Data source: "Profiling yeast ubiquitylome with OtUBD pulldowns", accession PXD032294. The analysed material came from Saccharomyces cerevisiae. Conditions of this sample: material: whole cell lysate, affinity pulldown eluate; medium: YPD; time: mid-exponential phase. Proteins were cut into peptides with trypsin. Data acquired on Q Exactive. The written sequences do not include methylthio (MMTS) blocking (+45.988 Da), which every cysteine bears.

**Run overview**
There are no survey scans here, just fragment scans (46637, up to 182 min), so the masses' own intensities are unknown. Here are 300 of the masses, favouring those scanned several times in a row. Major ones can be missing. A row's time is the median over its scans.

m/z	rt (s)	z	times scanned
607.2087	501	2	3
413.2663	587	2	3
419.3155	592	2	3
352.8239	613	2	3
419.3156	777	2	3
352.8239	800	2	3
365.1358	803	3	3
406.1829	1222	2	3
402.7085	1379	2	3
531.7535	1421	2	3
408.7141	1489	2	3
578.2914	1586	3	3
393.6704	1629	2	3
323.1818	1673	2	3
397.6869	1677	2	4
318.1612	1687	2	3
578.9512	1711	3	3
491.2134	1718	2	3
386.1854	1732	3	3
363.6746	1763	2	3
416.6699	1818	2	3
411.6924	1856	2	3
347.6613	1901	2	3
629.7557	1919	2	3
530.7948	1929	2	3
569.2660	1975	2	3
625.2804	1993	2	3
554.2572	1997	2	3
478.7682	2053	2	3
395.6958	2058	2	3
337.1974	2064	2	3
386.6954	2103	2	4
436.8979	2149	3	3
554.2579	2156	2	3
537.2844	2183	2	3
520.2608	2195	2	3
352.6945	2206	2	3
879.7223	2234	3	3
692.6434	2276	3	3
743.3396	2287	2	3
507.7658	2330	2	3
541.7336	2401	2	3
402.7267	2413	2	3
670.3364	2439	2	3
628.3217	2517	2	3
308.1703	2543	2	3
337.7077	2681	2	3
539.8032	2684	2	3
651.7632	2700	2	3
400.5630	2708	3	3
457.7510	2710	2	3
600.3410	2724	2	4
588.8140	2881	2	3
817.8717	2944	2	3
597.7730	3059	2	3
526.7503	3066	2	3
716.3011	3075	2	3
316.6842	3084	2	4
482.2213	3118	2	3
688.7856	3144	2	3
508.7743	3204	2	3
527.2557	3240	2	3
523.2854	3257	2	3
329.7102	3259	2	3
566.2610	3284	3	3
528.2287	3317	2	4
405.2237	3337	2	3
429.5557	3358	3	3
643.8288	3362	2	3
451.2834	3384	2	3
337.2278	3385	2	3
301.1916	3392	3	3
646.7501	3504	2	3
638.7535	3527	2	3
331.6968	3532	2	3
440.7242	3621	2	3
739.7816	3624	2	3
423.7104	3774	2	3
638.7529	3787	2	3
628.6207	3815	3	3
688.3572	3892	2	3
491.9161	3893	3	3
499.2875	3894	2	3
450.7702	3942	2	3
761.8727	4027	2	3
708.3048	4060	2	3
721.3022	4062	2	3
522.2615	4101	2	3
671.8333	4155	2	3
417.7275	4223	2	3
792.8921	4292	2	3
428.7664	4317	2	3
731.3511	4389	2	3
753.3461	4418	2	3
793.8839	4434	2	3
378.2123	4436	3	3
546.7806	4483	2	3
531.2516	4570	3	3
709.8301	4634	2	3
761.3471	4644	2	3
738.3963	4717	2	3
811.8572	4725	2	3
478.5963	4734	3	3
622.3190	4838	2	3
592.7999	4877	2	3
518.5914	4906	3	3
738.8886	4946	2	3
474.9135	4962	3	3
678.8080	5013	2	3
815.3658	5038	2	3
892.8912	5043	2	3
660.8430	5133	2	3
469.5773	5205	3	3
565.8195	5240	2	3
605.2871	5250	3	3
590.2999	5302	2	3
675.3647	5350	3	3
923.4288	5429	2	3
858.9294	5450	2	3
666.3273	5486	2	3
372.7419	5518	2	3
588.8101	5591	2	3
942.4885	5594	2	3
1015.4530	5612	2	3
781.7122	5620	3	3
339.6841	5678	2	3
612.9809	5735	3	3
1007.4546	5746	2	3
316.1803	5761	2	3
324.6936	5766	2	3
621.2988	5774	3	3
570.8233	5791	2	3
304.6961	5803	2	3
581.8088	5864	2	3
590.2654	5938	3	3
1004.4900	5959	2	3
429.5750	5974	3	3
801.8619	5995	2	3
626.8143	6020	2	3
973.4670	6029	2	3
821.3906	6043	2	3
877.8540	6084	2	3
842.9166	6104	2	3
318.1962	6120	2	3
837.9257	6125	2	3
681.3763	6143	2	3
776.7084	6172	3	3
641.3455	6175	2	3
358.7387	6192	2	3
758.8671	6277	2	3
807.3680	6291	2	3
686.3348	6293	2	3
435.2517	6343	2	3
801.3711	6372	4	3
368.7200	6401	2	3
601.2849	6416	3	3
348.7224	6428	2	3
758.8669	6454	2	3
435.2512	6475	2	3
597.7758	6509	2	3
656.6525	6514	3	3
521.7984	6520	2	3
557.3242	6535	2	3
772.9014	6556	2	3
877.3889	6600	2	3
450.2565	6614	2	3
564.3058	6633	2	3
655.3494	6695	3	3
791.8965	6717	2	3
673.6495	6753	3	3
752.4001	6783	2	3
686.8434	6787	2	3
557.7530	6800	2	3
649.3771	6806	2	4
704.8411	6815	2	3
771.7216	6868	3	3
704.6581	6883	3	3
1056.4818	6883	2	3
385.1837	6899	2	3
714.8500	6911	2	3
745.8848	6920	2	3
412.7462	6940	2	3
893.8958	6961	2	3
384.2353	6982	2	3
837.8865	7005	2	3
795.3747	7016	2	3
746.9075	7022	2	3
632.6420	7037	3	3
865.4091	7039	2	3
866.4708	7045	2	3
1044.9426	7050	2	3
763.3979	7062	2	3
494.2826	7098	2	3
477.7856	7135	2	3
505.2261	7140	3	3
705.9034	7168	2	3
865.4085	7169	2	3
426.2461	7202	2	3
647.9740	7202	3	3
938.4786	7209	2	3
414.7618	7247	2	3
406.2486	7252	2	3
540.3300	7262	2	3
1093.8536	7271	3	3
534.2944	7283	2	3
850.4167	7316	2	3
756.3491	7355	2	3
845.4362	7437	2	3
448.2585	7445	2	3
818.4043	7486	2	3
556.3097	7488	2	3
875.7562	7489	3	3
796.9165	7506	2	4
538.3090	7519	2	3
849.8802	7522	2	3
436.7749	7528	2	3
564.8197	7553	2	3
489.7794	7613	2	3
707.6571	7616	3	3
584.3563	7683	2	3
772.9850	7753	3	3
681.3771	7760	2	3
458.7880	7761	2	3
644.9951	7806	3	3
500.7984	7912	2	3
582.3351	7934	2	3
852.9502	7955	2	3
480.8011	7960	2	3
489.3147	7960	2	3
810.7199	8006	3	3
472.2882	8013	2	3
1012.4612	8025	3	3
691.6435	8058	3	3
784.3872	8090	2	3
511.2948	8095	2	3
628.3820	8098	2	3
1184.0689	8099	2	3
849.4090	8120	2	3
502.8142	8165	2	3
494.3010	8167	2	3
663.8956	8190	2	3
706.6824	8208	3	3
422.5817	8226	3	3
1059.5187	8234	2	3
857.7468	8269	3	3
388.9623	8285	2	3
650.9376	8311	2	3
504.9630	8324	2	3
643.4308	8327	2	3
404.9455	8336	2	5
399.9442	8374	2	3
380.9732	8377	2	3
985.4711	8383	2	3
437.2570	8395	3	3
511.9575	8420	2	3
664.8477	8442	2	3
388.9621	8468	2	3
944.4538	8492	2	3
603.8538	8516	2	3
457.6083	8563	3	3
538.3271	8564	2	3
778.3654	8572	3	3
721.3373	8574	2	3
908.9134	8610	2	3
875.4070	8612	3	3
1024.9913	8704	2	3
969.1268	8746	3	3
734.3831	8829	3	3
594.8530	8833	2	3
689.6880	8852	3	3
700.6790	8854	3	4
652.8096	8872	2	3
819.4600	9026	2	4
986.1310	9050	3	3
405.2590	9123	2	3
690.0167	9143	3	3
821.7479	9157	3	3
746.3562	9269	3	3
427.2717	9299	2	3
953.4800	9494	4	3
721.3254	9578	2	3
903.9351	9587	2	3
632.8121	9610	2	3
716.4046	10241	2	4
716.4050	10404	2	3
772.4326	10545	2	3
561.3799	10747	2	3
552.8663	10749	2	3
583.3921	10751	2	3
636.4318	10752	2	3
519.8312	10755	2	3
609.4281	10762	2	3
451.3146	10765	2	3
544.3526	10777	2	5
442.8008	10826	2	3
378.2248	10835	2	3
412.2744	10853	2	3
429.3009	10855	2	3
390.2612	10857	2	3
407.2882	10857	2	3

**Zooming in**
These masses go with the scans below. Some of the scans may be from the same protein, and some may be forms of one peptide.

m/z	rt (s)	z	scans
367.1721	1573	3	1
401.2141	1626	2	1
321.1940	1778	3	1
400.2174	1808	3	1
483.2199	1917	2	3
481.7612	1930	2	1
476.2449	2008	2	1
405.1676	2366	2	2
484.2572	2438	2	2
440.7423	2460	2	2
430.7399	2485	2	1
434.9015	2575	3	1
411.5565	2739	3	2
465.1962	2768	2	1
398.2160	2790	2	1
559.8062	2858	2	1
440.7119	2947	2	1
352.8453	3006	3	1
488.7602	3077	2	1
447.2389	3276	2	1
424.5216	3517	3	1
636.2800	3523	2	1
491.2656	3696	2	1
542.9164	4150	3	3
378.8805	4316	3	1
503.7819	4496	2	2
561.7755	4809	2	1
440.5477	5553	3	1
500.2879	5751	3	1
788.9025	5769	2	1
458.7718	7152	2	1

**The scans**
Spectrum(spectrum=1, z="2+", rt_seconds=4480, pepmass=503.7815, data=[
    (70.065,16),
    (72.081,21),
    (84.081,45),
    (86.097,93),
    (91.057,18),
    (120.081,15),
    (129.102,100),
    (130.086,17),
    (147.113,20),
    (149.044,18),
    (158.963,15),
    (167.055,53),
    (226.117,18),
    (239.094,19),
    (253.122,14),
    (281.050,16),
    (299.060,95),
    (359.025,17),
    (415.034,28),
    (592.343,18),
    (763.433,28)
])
Best hit: no confident match

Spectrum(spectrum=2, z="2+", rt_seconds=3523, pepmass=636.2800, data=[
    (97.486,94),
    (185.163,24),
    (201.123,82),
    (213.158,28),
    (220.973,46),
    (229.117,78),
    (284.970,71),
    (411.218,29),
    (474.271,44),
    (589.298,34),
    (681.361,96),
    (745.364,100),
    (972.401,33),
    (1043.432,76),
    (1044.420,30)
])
Best hit: VEASCFDGNKR - strong
What each peak is:
201.12 a2+
229.12 b2+
474.27 y4+
589.30 y5+
972.40 y8+
1043.43 y9+

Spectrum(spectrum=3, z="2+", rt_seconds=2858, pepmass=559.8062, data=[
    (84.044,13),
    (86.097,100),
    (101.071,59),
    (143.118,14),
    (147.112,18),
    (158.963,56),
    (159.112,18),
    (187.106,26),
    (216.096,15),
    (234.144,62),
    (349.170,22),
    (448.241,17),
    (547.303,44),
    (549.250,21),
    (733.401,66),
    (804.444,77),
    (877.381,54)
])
Best hit: VSQASVVVDSK - very strong
What each peak is:
84.04 immonium Q-NH3
101.07 immonium Q
147.11 y1+
159.11 a2+
187.11 b2+
216.10 int SQ
234.14 y2+
349.17 y3+
448.24 y4+
547.30 y5+
733.40 y7+
804.44 y8+

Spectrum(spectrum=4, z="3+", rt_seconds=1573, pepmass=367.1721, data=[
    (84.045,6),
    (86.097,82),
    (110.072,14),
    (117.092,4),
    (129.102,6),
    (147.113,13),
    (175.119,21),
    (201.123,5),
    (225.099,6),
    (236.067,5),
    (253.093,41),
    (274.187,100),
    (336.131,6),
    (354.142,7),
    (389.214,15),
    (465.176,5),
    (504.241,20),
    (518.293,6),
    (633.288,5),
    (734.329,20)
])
Best hit: LDHTEN(+0.98)DVR - very strong
What each peak is:
84.05 immonium E-H2O
86.10 immonium L/I
110.07 immonium H
175.12 y1+
201.12 a2+
225.10 int DH-CO
253.09 int DH
274.19 y2+
336.13 int DHT-H2O
354.14 int DHT
389.21 y3+
504.24 y4+
633.29 y5+
734.33 y6+

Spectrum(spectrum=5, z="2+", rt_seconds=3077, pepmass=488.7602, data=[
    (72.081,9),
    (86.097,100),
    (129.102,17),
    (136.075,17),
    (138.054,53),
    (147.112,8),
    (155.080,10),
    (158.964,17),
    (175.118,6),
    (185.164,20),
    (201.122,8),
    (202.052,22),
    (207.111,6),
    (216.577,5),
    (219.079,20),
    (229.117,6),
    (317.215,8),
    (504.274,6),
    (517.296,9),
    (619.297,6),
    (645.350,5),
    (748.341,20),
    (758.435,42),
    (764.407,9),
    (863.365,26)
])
Best hit: AM(+15.99)LQAEGIK - very strong
What each peak is:
86.10 immonium L/I
129.10 y1-H2O+
147.11 y1+
155.08 b2-CH4SO+
219.08 b2+
317.22 y3+
517.30 y5+
645.35 y6+
758.44 y7+

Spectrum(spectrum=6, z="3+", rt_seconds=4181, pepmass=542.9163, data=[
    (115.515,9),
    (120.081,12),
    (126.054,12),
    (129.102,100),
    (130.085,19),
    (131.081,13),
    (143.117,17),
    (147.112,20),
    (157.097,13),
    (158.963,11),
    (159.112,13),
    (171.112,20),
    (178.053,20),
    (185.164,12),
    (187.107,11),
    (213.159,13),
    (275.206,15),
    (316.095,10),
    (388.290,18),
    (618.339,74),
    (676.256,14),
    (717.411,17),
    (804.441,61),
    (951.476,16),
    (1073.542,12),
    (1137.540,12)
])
Best hit: not identified

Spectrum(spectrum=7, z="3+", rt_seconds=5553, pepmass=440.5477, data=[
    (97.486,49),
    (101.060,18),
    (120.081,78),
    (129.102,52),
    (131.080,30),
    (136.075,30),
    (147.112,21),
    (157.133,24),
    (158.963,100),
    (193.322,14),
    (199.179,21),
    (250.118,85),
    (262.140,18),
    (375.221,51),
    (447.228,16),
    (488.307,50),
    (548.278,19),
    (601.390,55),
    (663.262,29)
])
Best hit: not identified

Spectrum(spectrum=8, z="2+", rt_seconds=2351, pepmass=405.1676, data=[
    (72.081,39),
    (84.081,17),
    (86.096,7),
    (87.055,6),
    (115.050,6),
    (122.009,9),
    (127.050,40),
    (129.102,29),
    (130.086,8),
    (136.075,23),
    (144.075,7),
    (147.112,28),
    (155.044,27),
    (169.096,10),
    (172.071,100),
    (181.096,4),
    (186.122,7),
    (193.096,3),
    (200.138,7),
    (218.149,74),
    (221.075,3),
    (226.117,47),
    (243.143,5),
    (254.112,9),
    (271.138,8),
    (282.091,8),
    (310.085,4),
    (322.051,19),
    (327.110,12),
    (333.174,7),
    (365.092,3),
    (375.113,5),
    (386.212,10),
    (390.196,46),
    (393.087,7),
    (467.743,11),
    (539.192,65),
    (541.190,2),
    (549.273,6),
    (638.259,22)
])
Best hit: GNVCGDAK - very strong
What each peak is:
72.08 immonium V
84.08 immonium K-NH3
87.06 immonium N
129.10 y1-H2O+
130.09 y1-NH3+
144.08 a2+
147.11 y1+
155.04 b2-NH3+
172.07 b2+
200.14 y2-H2O+
218.15 y2+
243.14 a3+
254.11 b3-NH3+
271.14 b3+
322.05 int CGD
333.17 y3+
390.20 y4+
393.09 int CGDA
539.19 y5+
638.26 y6+

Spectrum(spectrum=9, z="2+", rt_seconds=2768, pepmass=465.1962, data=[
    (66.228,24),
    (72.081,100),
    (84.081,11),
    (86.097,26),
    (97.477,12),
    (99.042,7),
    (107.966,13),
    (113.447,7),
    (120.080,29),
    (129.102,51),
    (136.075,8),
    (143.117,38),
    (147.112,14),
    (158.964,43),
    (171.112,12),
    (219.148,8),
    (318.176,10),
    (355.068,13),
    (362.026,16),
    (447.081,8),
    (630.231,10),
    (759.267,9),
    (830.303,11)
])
Best hit: VAEYCGNK - very strong
What each peak is:
72.08 immonium V
84.08 immonium K-NH3
129.10 y1-H2O+
136.08 immonium Y
143.12 a2+
147.11 y1+
171.11 b2+
318.18 y3+
630.23 y5+
759.27 y6+
830.30 y7+

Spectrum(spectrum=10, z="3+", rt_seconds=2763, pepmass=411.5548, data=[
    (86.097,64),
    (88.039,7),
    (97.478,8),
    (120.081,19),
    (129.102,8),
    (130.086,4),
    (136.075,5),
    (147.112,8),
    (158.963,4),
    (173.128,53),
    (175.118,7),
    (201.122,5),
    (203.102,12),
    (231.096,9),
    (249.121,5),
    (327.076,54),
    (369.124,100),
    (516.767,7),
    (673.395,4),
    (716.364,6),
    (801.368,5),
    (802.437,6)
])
Best hit: SITEEEKLQR - moderate
What each peak is:
86.10 immonium L/I
173.13 a2+
175.12 y1+
201.12 b2+
516.77 y8++
673.40 y5+
802.44 y6+

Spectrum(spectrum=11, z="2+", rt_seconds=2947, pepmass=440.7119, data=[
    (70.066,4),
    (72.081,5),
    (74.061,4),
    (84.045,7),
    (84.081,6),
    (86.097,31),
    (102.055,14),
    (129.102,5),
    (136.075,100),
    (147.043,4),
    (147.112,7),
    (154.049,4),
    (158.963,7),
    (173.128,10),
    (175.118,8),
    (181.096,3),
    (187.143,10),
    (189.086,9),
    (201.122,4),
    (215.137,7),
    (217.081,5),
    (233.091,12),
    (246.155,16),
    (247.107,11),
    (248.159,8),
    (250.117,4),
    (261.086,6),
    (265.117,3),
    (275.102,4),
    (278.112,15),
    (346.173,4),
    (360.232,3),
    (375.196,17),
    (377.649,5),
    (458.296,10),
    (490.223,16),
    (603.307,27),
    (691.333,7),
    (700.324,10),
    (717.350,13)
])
Best hit: YNLDEAR - very strong
What each peak is:
84.05 immonium E-H2O
86.10 immonium L/I
102.06 immonium E
136.08 immonium Y
175.12 y1+
246.16 y2+
250.12 a2+
261.09 b2-NH3+
278.11 b2+
375.20 y3+
490.22 y4+
603.31 y5+
700.32 y6-NH3+
717.35 y6+

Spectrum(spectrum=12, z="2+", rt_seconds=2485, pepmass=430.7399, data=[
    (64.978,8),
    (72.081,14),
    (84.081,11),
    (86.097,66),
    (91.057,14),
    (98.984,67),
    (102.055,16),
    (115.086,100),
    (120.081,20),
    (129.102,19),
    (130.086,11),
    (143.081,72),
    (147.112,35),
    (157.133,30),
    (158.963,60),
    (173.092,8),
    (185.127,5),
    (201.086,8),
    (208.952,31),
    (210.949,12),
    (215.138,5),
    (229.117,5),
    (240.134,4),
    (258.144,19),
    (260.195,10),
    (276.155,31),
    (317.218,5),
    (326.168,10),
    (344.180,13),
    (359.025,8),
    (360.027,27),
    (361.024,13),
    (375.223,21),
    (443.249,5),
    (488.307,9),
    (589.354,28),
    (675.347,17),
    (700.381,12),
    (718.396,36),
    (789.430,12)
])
Best hit: AAETLVEK - very strong
What each peak is:
72.08 immonium V
84.08 immonium K-NH3
86.10 immonium L/I
102.06 immonium E
115.09 a2+
129.10 y1-H2O+
130.09 y1-NH3+
143.08 b2+
147.11 y1+
173.09 int AE-CO
201.09 int AE
215.14 int TL
229.12 int VE
258.14 y2-H2O+
276.16 y2+
326.17 int ETL-H2O
344.18 int ETL
375.22 y3+
443.25 int ETLV
488.31 y4+
589.35 y5+
700.38 y6-H2O+
718.40 y6+
789.43 y7+

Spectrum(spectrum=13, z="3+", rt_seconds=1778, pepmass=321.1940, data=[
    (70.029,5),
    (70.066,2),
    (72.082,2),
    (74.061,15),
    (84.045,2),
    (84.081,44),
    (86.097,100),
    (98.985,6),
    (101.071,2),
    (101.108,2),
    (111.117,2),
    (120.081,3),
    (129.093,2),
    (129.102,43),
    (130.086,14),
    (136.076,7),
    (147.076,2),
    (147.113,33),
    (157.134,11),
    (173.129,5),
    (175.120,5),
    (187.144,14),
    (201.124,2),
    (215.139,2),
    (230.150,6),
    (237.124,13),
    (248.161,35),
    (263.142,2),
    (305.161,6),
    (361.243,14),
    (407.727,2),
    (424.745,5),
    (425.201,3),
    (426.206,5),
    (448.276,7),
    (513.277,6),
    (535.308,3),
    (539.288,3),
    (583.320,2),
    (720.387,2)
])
Best hit: LKANSSITK - very strong
What each peak is:
74.06 y1++
84.08 immonium K-NH3
86.10 immonium L/I
101.11 immonium K
129.10 y1-H2O+
130.09 y1-NH3+
147.11 y1+
173.13 int SI-CO
187.14 int IT-CO
201.12 int SI
215.14 int IT
230.15 y2-H2O+
248.16 y2+
361.24 y3+
424.75 y8++
448.28 y4+
535.31 y5+
583.32 b6-H2O+
720.39 y7+

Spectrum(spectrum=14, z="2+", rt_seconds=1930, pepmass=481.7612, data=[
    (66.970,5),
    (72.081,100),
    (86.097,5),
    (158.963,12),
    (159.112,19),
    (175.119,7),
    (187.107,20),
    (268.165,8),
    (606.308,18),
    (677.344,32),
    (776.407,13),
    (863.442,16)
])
Best hit: VSVATEQTK - very strong
What each peak is:
72.08 immonium V
159.11 a2+
187.11 b2+
268.17 b3-H2O+
606.31 y5+
677.34 y6+
776.41 y7+
863.44 y8+

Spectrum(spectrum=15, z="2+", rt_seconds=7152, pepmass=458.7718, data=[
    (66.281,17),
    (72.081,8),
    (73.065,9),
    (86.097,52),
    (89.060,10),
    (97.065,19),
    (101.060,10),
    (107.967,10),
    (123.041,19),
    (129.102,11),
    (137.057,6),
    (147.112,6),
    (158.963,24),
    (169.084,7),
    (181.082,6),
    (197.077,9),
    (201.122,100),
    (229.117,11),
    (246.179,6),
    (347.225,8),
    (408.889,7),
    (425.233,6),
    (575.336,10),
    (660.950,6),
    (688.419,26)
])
Best hit: DLLDLTVK - strong
What each peak is:
72.08 immonium V
86.10 immonium L/I
129.10 y1-H2O+
147.11 y1+
201.12 a2+
229.12 b2+
246.18 y2+
347.23 y3+
575.34 y5+
688.42 y6+

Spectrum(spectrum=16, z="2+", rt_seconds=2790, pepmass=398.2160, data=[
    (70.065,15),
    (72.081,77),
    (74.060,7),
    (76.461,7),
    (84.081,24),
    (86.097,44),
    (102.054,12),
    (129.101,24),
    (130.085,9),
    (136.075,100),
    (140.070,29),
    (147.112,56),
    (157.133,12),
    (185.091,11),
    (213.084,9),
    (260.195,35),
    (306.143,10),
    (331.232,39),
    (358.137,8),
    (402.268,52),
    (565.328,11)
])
Best hit: ETYAALK - very strong
What each peak is:
74.06 immonium T
84.08 immonium K-NH3
86.10 immonium L/I
102.05 a1+
129.10 y1-H2O+
130.09 y1-NH3+
136.08 immonium Y
147.11 y1+
213.08 b2-H2O+
260.20 y2+
306.14 int YAA
331.23 y3+
402.27 y4+
565.33 y5+

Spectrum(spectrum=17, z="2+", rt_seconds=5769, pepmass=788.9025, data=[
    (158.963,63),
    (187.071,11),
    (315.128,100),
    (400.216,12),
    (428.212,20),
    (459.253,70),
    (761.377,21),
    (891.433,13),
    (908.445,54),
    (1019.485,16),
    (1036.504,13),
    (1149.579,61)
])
Best hit: ADQILQFSTNPQSK - very strong
What each peak is:
187.07 b2+
315.13 b3+
400.22 a4+
428.21 b4+
459.25 y4+
761.38 y7+
908.45 y8+
1019.49 y9-NH3+
1036.50 y9+
1149.58 y10+

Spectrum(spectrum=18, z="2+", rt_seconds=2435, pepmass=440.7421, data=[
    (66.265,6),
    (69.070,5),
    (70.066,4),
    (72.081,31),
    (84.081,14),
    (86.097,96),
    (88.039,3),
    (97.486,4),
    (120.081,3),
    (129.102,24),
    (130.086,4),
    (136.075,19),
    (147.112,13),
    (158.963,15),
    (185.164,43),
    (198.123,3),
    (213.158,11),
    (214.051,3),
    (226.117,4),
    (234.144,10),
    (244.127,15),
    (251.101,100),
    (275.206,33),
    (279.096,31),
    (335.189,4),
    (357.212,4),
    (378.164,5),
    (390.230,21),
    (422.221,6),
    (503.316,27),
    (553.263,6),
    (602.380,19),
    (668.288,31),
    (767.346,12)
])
Best hit: YDVVKEK - moderate
What each peak is:
72.08 immonium V
84.08 immonium K-NH3
88.04 immonium D
129.10 y1-H2O+
130.09 y1-NH3+
136.08 immonium Y
147.11 y1+
251.10 a2+
279.10 b2+
357.21 int VKE
378.16 b3+
503.32 y4+
602.38 y5+

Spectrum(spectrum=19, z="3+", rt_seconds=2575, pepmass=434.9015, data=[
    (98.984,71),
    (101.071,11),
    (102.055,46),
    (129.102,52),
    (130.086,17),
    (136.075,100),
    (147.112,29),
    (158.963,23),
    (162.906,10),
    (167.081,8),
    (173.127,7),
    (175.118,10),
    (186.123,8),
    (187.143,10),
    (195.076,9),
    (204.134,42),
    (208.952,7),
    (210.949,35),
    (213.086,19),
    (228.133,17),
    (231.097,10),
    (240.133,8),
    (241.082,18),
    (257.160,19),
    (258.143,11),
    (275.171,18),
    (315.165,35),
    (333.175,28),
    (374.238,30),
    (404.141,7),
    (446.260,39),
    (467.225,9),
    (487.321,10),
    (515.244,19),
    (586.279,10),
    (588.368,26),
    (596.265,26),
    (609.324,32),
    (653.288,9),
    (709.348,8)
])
Best hit: KQEEAETLVQK - very strong
What each peak is:
101.07 immonium Q
102.06 immonium E
129.10 y1-H2O+
130.09 y1-NH3+
147.11 y1+
240.13 b2-NH3+
257.16 b2+
258.14 y2-NH3+
275.17 y2+
374.24 y3+
487.32 y4+
515.24 b4+
586.28 b5+
588.37 y5+

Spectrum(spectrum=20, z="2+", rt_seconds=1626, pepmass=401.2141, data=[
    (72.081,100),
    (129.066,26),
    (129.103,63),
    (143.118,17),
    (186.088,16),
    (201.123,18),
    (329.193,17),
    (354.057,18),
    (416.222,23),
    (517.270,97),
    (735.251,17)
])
Best hit: GAGVTSPGR - very strong
What each peak is:
72.08 immonium V
129.07 b2+
186.09 b3+
201.12 int VT
329.19 y3+
416.22 y4+
517.27 y5+

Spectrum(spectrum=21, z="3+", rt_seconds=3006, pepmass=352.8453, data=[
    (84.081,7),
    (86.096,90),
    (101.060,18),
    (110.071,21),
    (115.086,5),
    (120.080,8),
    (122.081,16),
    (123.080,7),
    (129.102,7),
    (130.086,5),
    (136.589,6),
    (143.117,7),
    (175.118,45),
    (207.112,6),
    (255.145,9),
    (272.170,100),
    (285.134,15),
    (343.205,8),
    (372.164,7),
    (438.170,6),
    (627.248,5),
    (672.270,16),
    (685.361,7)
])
Best hit: SFHEGNLPR - very strong
What each peak is:
86.10 immonium L/I
110.07 immonium H
120.08 immonium F
136.59 y2++
175.12 y1+
207.11 a2+
255.15 y2-NH3+
272.17 y2+
285.13 int FH
372.16 b3+
438.17 int HEGN
672.27 b6+
685.36 y6+

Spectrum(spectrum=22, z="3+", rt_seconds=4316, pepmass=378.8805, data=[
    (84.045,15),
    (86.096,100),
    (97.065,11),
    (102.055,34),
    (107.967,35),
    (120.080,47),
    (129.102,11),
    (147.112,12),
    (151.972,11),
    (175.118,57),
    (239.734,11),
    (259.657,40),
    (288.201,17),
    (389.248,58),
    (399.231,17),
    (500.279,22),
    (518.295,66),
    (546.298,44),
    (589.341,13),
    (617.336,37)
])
Best hit: LREFAETLR - very strong
What each peak is:
84.05 immonium E-H2O
86.10 immonium L/I
102.06 immonium E
120.08 immonium F
175.12 y1+
288.20 y2+
389.25 y3+
399.23 b3+
500.28 y4-H2O+
518.30 y4+
546.30 b4+
589.34 a5+
617.34 b5+

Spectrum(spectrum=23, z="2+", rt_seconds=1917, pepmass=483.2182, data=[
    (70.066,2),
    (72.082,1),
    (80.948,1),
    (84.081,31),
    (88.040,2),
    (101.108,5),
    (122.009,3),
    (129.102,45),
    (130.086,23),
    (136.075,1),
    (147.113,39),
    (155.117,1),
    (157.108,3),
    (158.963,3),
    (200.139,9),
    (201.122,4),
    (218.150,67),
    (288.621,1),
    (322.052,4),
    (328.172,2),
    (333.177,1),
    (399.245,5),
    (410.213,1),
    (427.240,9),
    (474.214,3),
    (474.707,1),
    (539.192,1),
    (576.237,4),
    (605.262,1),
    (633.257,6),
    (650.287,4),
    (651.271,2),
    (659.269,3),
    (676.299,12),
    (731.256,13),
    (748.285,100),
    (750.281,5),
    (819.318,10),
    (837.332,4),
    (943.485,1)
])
Compared with scan 8, the neutral mass is about 156.10 Da heavier. Shared peaks include that scan's y1+, y2+, y3+ and y5+. Moved by the same mass: that scan's b2+ to 328.17 (b3+ here), b3+ to 427.24 (b4+ here).
Best hit: RGNVCGDAK - very strong
What each peak is:
72.08 immonium V
84.08 immonium K-NH3
88.04 immonium D
101.11 immonium K
129.10 y1-H2O+
130.09 y1-NH3+
147.11 y1+
200.14 y2-H2O+
201.12 y2-NH3+
218.15 y2+
288.62 b5++
322.05 int CGD
328.17 b3+
333.18 y3+
399.25 a4+
410.21 b4-NH3+
427.24 b4+
474.21 precursor-H2O++
474.71 precursor-NH3++
539.19 y5+
576.24 b5+
605.26 a6+
633.26 b6+
731.26 b7-NH3+
748.29 b7+
819.32 b8+

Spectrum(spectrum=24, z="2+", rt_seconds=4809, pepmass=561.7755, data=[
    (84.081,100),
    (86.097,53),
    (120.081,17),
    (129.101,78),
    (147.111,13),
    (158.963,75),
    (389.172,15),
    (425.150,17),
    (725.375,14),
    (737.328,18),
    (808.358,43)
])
Best hit: KWAAAAVCEK - strong
What each peak is:
84.08 immonium K-NH3
129.10 y1-H2O+
147.11 y1+
425.15 y3+
737.33 y7+
808.36 y8+

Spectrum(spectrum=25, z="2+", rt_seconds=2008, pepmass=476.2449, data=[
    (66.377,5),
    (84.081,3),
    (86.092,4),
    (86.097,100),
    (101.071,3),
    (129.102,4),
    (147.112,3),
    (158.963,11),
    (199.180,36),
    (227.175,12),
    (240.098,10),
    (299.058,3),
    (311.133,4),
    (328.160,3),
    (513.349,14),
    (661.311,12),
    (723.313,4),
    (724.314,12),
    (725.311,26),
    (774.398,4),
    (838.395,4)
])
Best hit: ILDQM(+15.99)TSK - strong
What each peak is:
84.08 immonium K-NH3
86.10 immonium L/I
101.07 immonium Q
129.10 y1-H2O+
147.11 y1+
199.18 a2+
227.18 b2+
661.31 y6-CH4SO+
725.31 y6+
774.40 y7-CH4SO+
838.40 y7+

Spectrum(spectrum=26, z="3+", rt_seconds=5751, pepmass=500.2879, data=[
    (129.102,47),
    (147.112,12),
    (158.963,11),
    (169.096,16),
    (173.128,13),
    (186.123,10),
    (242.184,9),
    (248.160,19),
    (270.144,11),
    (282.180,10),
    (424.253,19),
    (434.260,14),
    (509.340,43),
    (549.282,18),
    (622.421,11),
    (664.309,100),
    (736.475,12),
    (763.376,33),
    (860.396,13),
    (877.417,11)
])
Best hit: unidentified

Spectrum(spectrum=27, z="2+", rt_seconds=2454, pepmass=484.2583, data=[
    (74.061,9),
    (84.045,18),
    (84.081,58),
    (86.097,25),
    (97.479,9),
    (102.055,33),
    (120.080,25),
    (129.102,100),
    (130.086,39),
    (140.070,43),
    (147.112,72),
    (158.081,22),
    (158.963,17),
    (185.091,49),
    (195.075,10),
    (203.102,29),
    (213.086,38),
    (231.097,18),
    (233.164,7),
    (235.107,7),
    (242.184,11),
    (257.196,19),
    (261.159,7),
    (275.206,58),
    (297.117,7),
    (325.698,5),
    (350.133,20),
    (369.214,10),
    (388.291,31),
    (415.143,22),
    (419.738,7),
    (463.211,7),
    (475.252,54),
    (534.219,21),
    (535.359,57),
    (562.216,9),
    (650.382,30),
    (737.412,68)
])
Best hit: ETSN(+0.98)FIKK - very strong
What each peak is:
74.06 immonium T
84.05 immonium E-H2O
84.08 immonium K-NH3
86.10 immonium L/I
102.06 a1+
120.08 immonium F
129.10 y1-H2O+
130.09 y1-NH3+
147.11 y1+
203.10 a2+
213.09 b2-H2O+
231.10 b2+
233.16 int FI-CO
242.18 int IK
257.20 y2-H2O+
261.16 int FI
275.21 y2+
325.70 y5++
350.13 int SN(+0.98)F
369.21 y6++
388.29 y3+
415.14 b4-H2O+
419.74 y7++
475.25 precursor-H2O++
535.36 y4+
562.22 b5-H2O+
650.38 y5+
737.41 y6+

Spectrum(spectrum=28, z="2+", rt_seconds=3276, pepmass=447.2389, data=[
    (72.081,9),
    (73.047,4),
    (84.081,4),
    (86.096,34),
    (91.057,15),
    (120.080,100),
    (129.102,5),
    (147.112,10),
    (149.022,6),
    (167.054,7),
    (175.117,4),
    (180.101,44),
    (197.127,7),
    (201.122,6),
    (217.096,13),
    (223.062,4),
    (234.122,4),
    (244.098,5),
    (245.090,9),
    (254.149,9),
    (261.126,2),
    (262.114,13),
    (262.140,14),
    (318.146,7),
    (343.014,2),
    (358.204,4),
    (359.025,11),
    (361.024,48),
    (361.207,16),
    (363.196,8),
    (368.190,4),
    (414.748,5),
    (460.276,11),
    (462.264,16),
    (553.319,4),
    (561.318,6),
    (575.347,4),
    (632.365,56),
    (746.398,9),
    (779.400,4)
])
Best hit: FNATVVDK - very strong
What each peak is:
72.08 immonium V
84.08 immonium K-NH3
120.08 immonium F
129.10 y1-H2O+
147.11 y1+
201.12 int TV
234.12 a2+
245.09 b2-NH3+
262.11 b2+
262.14 y2+
361.21 y3+
460.28 y4+
561.32 y5+
632.37 y6+
746.40 y7+

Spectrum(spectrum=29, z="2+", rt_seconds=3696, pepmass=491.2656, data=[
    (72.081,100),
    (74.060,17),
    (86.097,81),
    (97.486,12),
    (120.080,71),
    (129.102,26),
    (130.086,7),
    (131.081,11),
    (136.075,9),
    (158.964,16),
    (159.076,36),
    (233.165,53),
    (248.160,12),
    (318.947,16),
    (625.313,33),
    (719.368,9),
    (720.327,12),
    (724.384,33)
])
Best hit: unidentified

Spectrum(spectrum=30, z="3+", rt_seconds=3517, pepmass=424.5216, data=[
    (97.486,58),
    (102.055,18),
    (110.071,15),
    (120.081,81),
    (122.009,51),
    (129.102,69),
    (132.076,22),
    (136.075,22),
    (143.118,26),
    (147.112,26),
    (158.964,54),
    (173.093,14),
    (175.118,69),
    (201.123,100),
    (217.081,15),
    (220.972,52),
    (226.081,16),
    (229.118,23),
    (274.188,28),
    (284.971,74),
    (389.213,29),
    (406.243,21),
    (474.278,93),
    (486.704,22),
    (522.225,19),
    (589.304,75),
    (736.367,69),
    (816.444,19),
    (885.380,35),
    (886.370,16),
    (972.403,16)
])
Same neutral mass as scan 2, at another charge and at about the same time. The peaks in common include that scan's b2+, y4+, y5+ and y8+.
Best hit: VEASCFDGNKR - very strong
What each peak is:
102.06 immonium E
120.08 immonium F
175.12 y1+
201.12 a2+
229.12 b2+
474.28 y4+
486.70 y8++
522.23 y9++
589.30 y5+
736.37 y6+
885.38 y7+
972.40 y8+

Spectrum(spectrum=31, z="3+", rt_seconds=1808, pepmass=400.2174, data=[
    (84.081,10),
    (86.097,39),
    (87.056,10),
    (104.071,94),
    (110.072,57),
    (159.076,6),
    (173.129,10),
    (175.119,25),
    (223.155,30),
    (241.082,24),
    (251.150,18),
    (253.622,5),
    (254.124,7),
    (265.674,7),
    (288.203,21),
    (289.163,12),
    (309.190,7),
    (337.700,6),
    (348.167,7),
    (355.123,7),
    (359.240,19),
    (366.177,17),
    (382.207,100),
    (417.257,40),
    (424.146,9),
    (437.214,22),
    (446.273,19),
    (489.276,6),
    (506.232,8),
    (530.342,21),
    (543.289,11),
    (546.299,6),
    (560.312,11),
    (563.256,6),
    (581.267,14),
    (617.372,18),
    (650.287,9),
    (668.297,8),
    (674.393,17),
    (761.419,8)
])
Best hit: no reliable match

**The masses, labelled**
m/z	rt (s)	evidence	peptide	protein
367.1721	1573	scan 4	LDHTEN(+0.98)DVR	PDI1
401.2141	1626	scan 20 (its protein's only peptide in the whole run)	GAGVTSPGR	YJU3 (rests on one peptide)
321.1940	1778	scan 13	LKANSSITK	SSZ1
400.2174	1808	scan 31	not assigned	-
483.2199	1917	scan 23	RGNVCGDAK	TEF1
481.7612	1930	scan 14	VSVATEQTK	IST2
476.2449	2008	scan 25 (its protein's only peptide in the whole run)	ILDQM(+15.99)TSK	PEX19 (rests on one peptide)
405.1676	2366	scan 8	GNVCGDAK	TEF1
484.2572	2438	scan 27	ETSN(+0.98)FIKK	TEF1
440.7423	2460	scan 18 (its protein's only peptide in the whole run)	YDVVKEK (uncertain)	TGL3, if the peptide is right (rests on one peptide)
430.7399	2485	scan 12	AAETLVEK	PDI1
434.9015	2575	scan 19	KQEEAETLVQK	RRB1
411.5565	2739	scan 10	SITEEEKLQR (uncertain)	RRP14, if the peptide is right
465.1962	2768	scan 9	VAEYCGNK	PTC2
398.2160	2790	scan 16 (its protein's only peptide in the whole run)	ETYAALK	ECM14 (rests on one peptide)
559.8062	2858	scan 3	VSQASVVVDSK	DTD1
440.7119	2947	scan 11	YNLDEAR	TIF11
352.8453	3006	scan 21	SFHEGNLPR	PTC2
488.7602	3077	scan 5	AM(+15.99)LQAEGIK	RRP14
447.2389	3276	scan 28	FNATVVDK	YNL247W
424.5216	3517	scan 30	VEASCFDGNKR	TIF11
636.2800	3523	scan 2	VEASCFDGNKR	TIF11
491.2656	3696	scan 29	not assigned	-
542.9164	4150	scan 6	not assigned	-
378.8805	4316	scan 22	LREFAETLR	LAP3
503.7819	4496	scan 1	not assigned	-
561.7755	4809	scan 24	KWAAAAVCEK	RPL14A
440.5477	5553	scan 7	not assigned	-
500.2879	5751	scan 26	not assigned	-
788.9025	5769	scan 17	ADQILQFSTNPQSK	CRM1
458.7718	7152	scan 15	DLLDLTVK	CRM1

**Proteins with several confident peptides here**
- Scans 2, 11 and 30: 2 peptides of Eukaryotic translation initiation factor 1A (TIF11, P38912). These scans cover residues 47-57 and 95-101 of its 153 residues.
- Scans 4 and 12: 2 peptides of Protein disulfide-isomerase (PDI1, P17967). These scans cover residues 74-81 and 435-443 of its 522 residues.
- Scans 8, 23 and 27: 3 peptides of Elongation factor 1-alpha (TEF1, P02994). These scans cover residues 171-178 and 320-328 of its 458 residues.
- Scans 9 and 21: 2 peptides of Protein phosphatase 2C homolog 2 (PTC2, P39966). These scans cover residues 69-76 and 86-94 of its 464 residues.
- Scans 15 and 17: 2 peptides of Exportin-1 (CRM1, P30822). These scans cover residues 51-64 and 534-541 of its 1084 residues.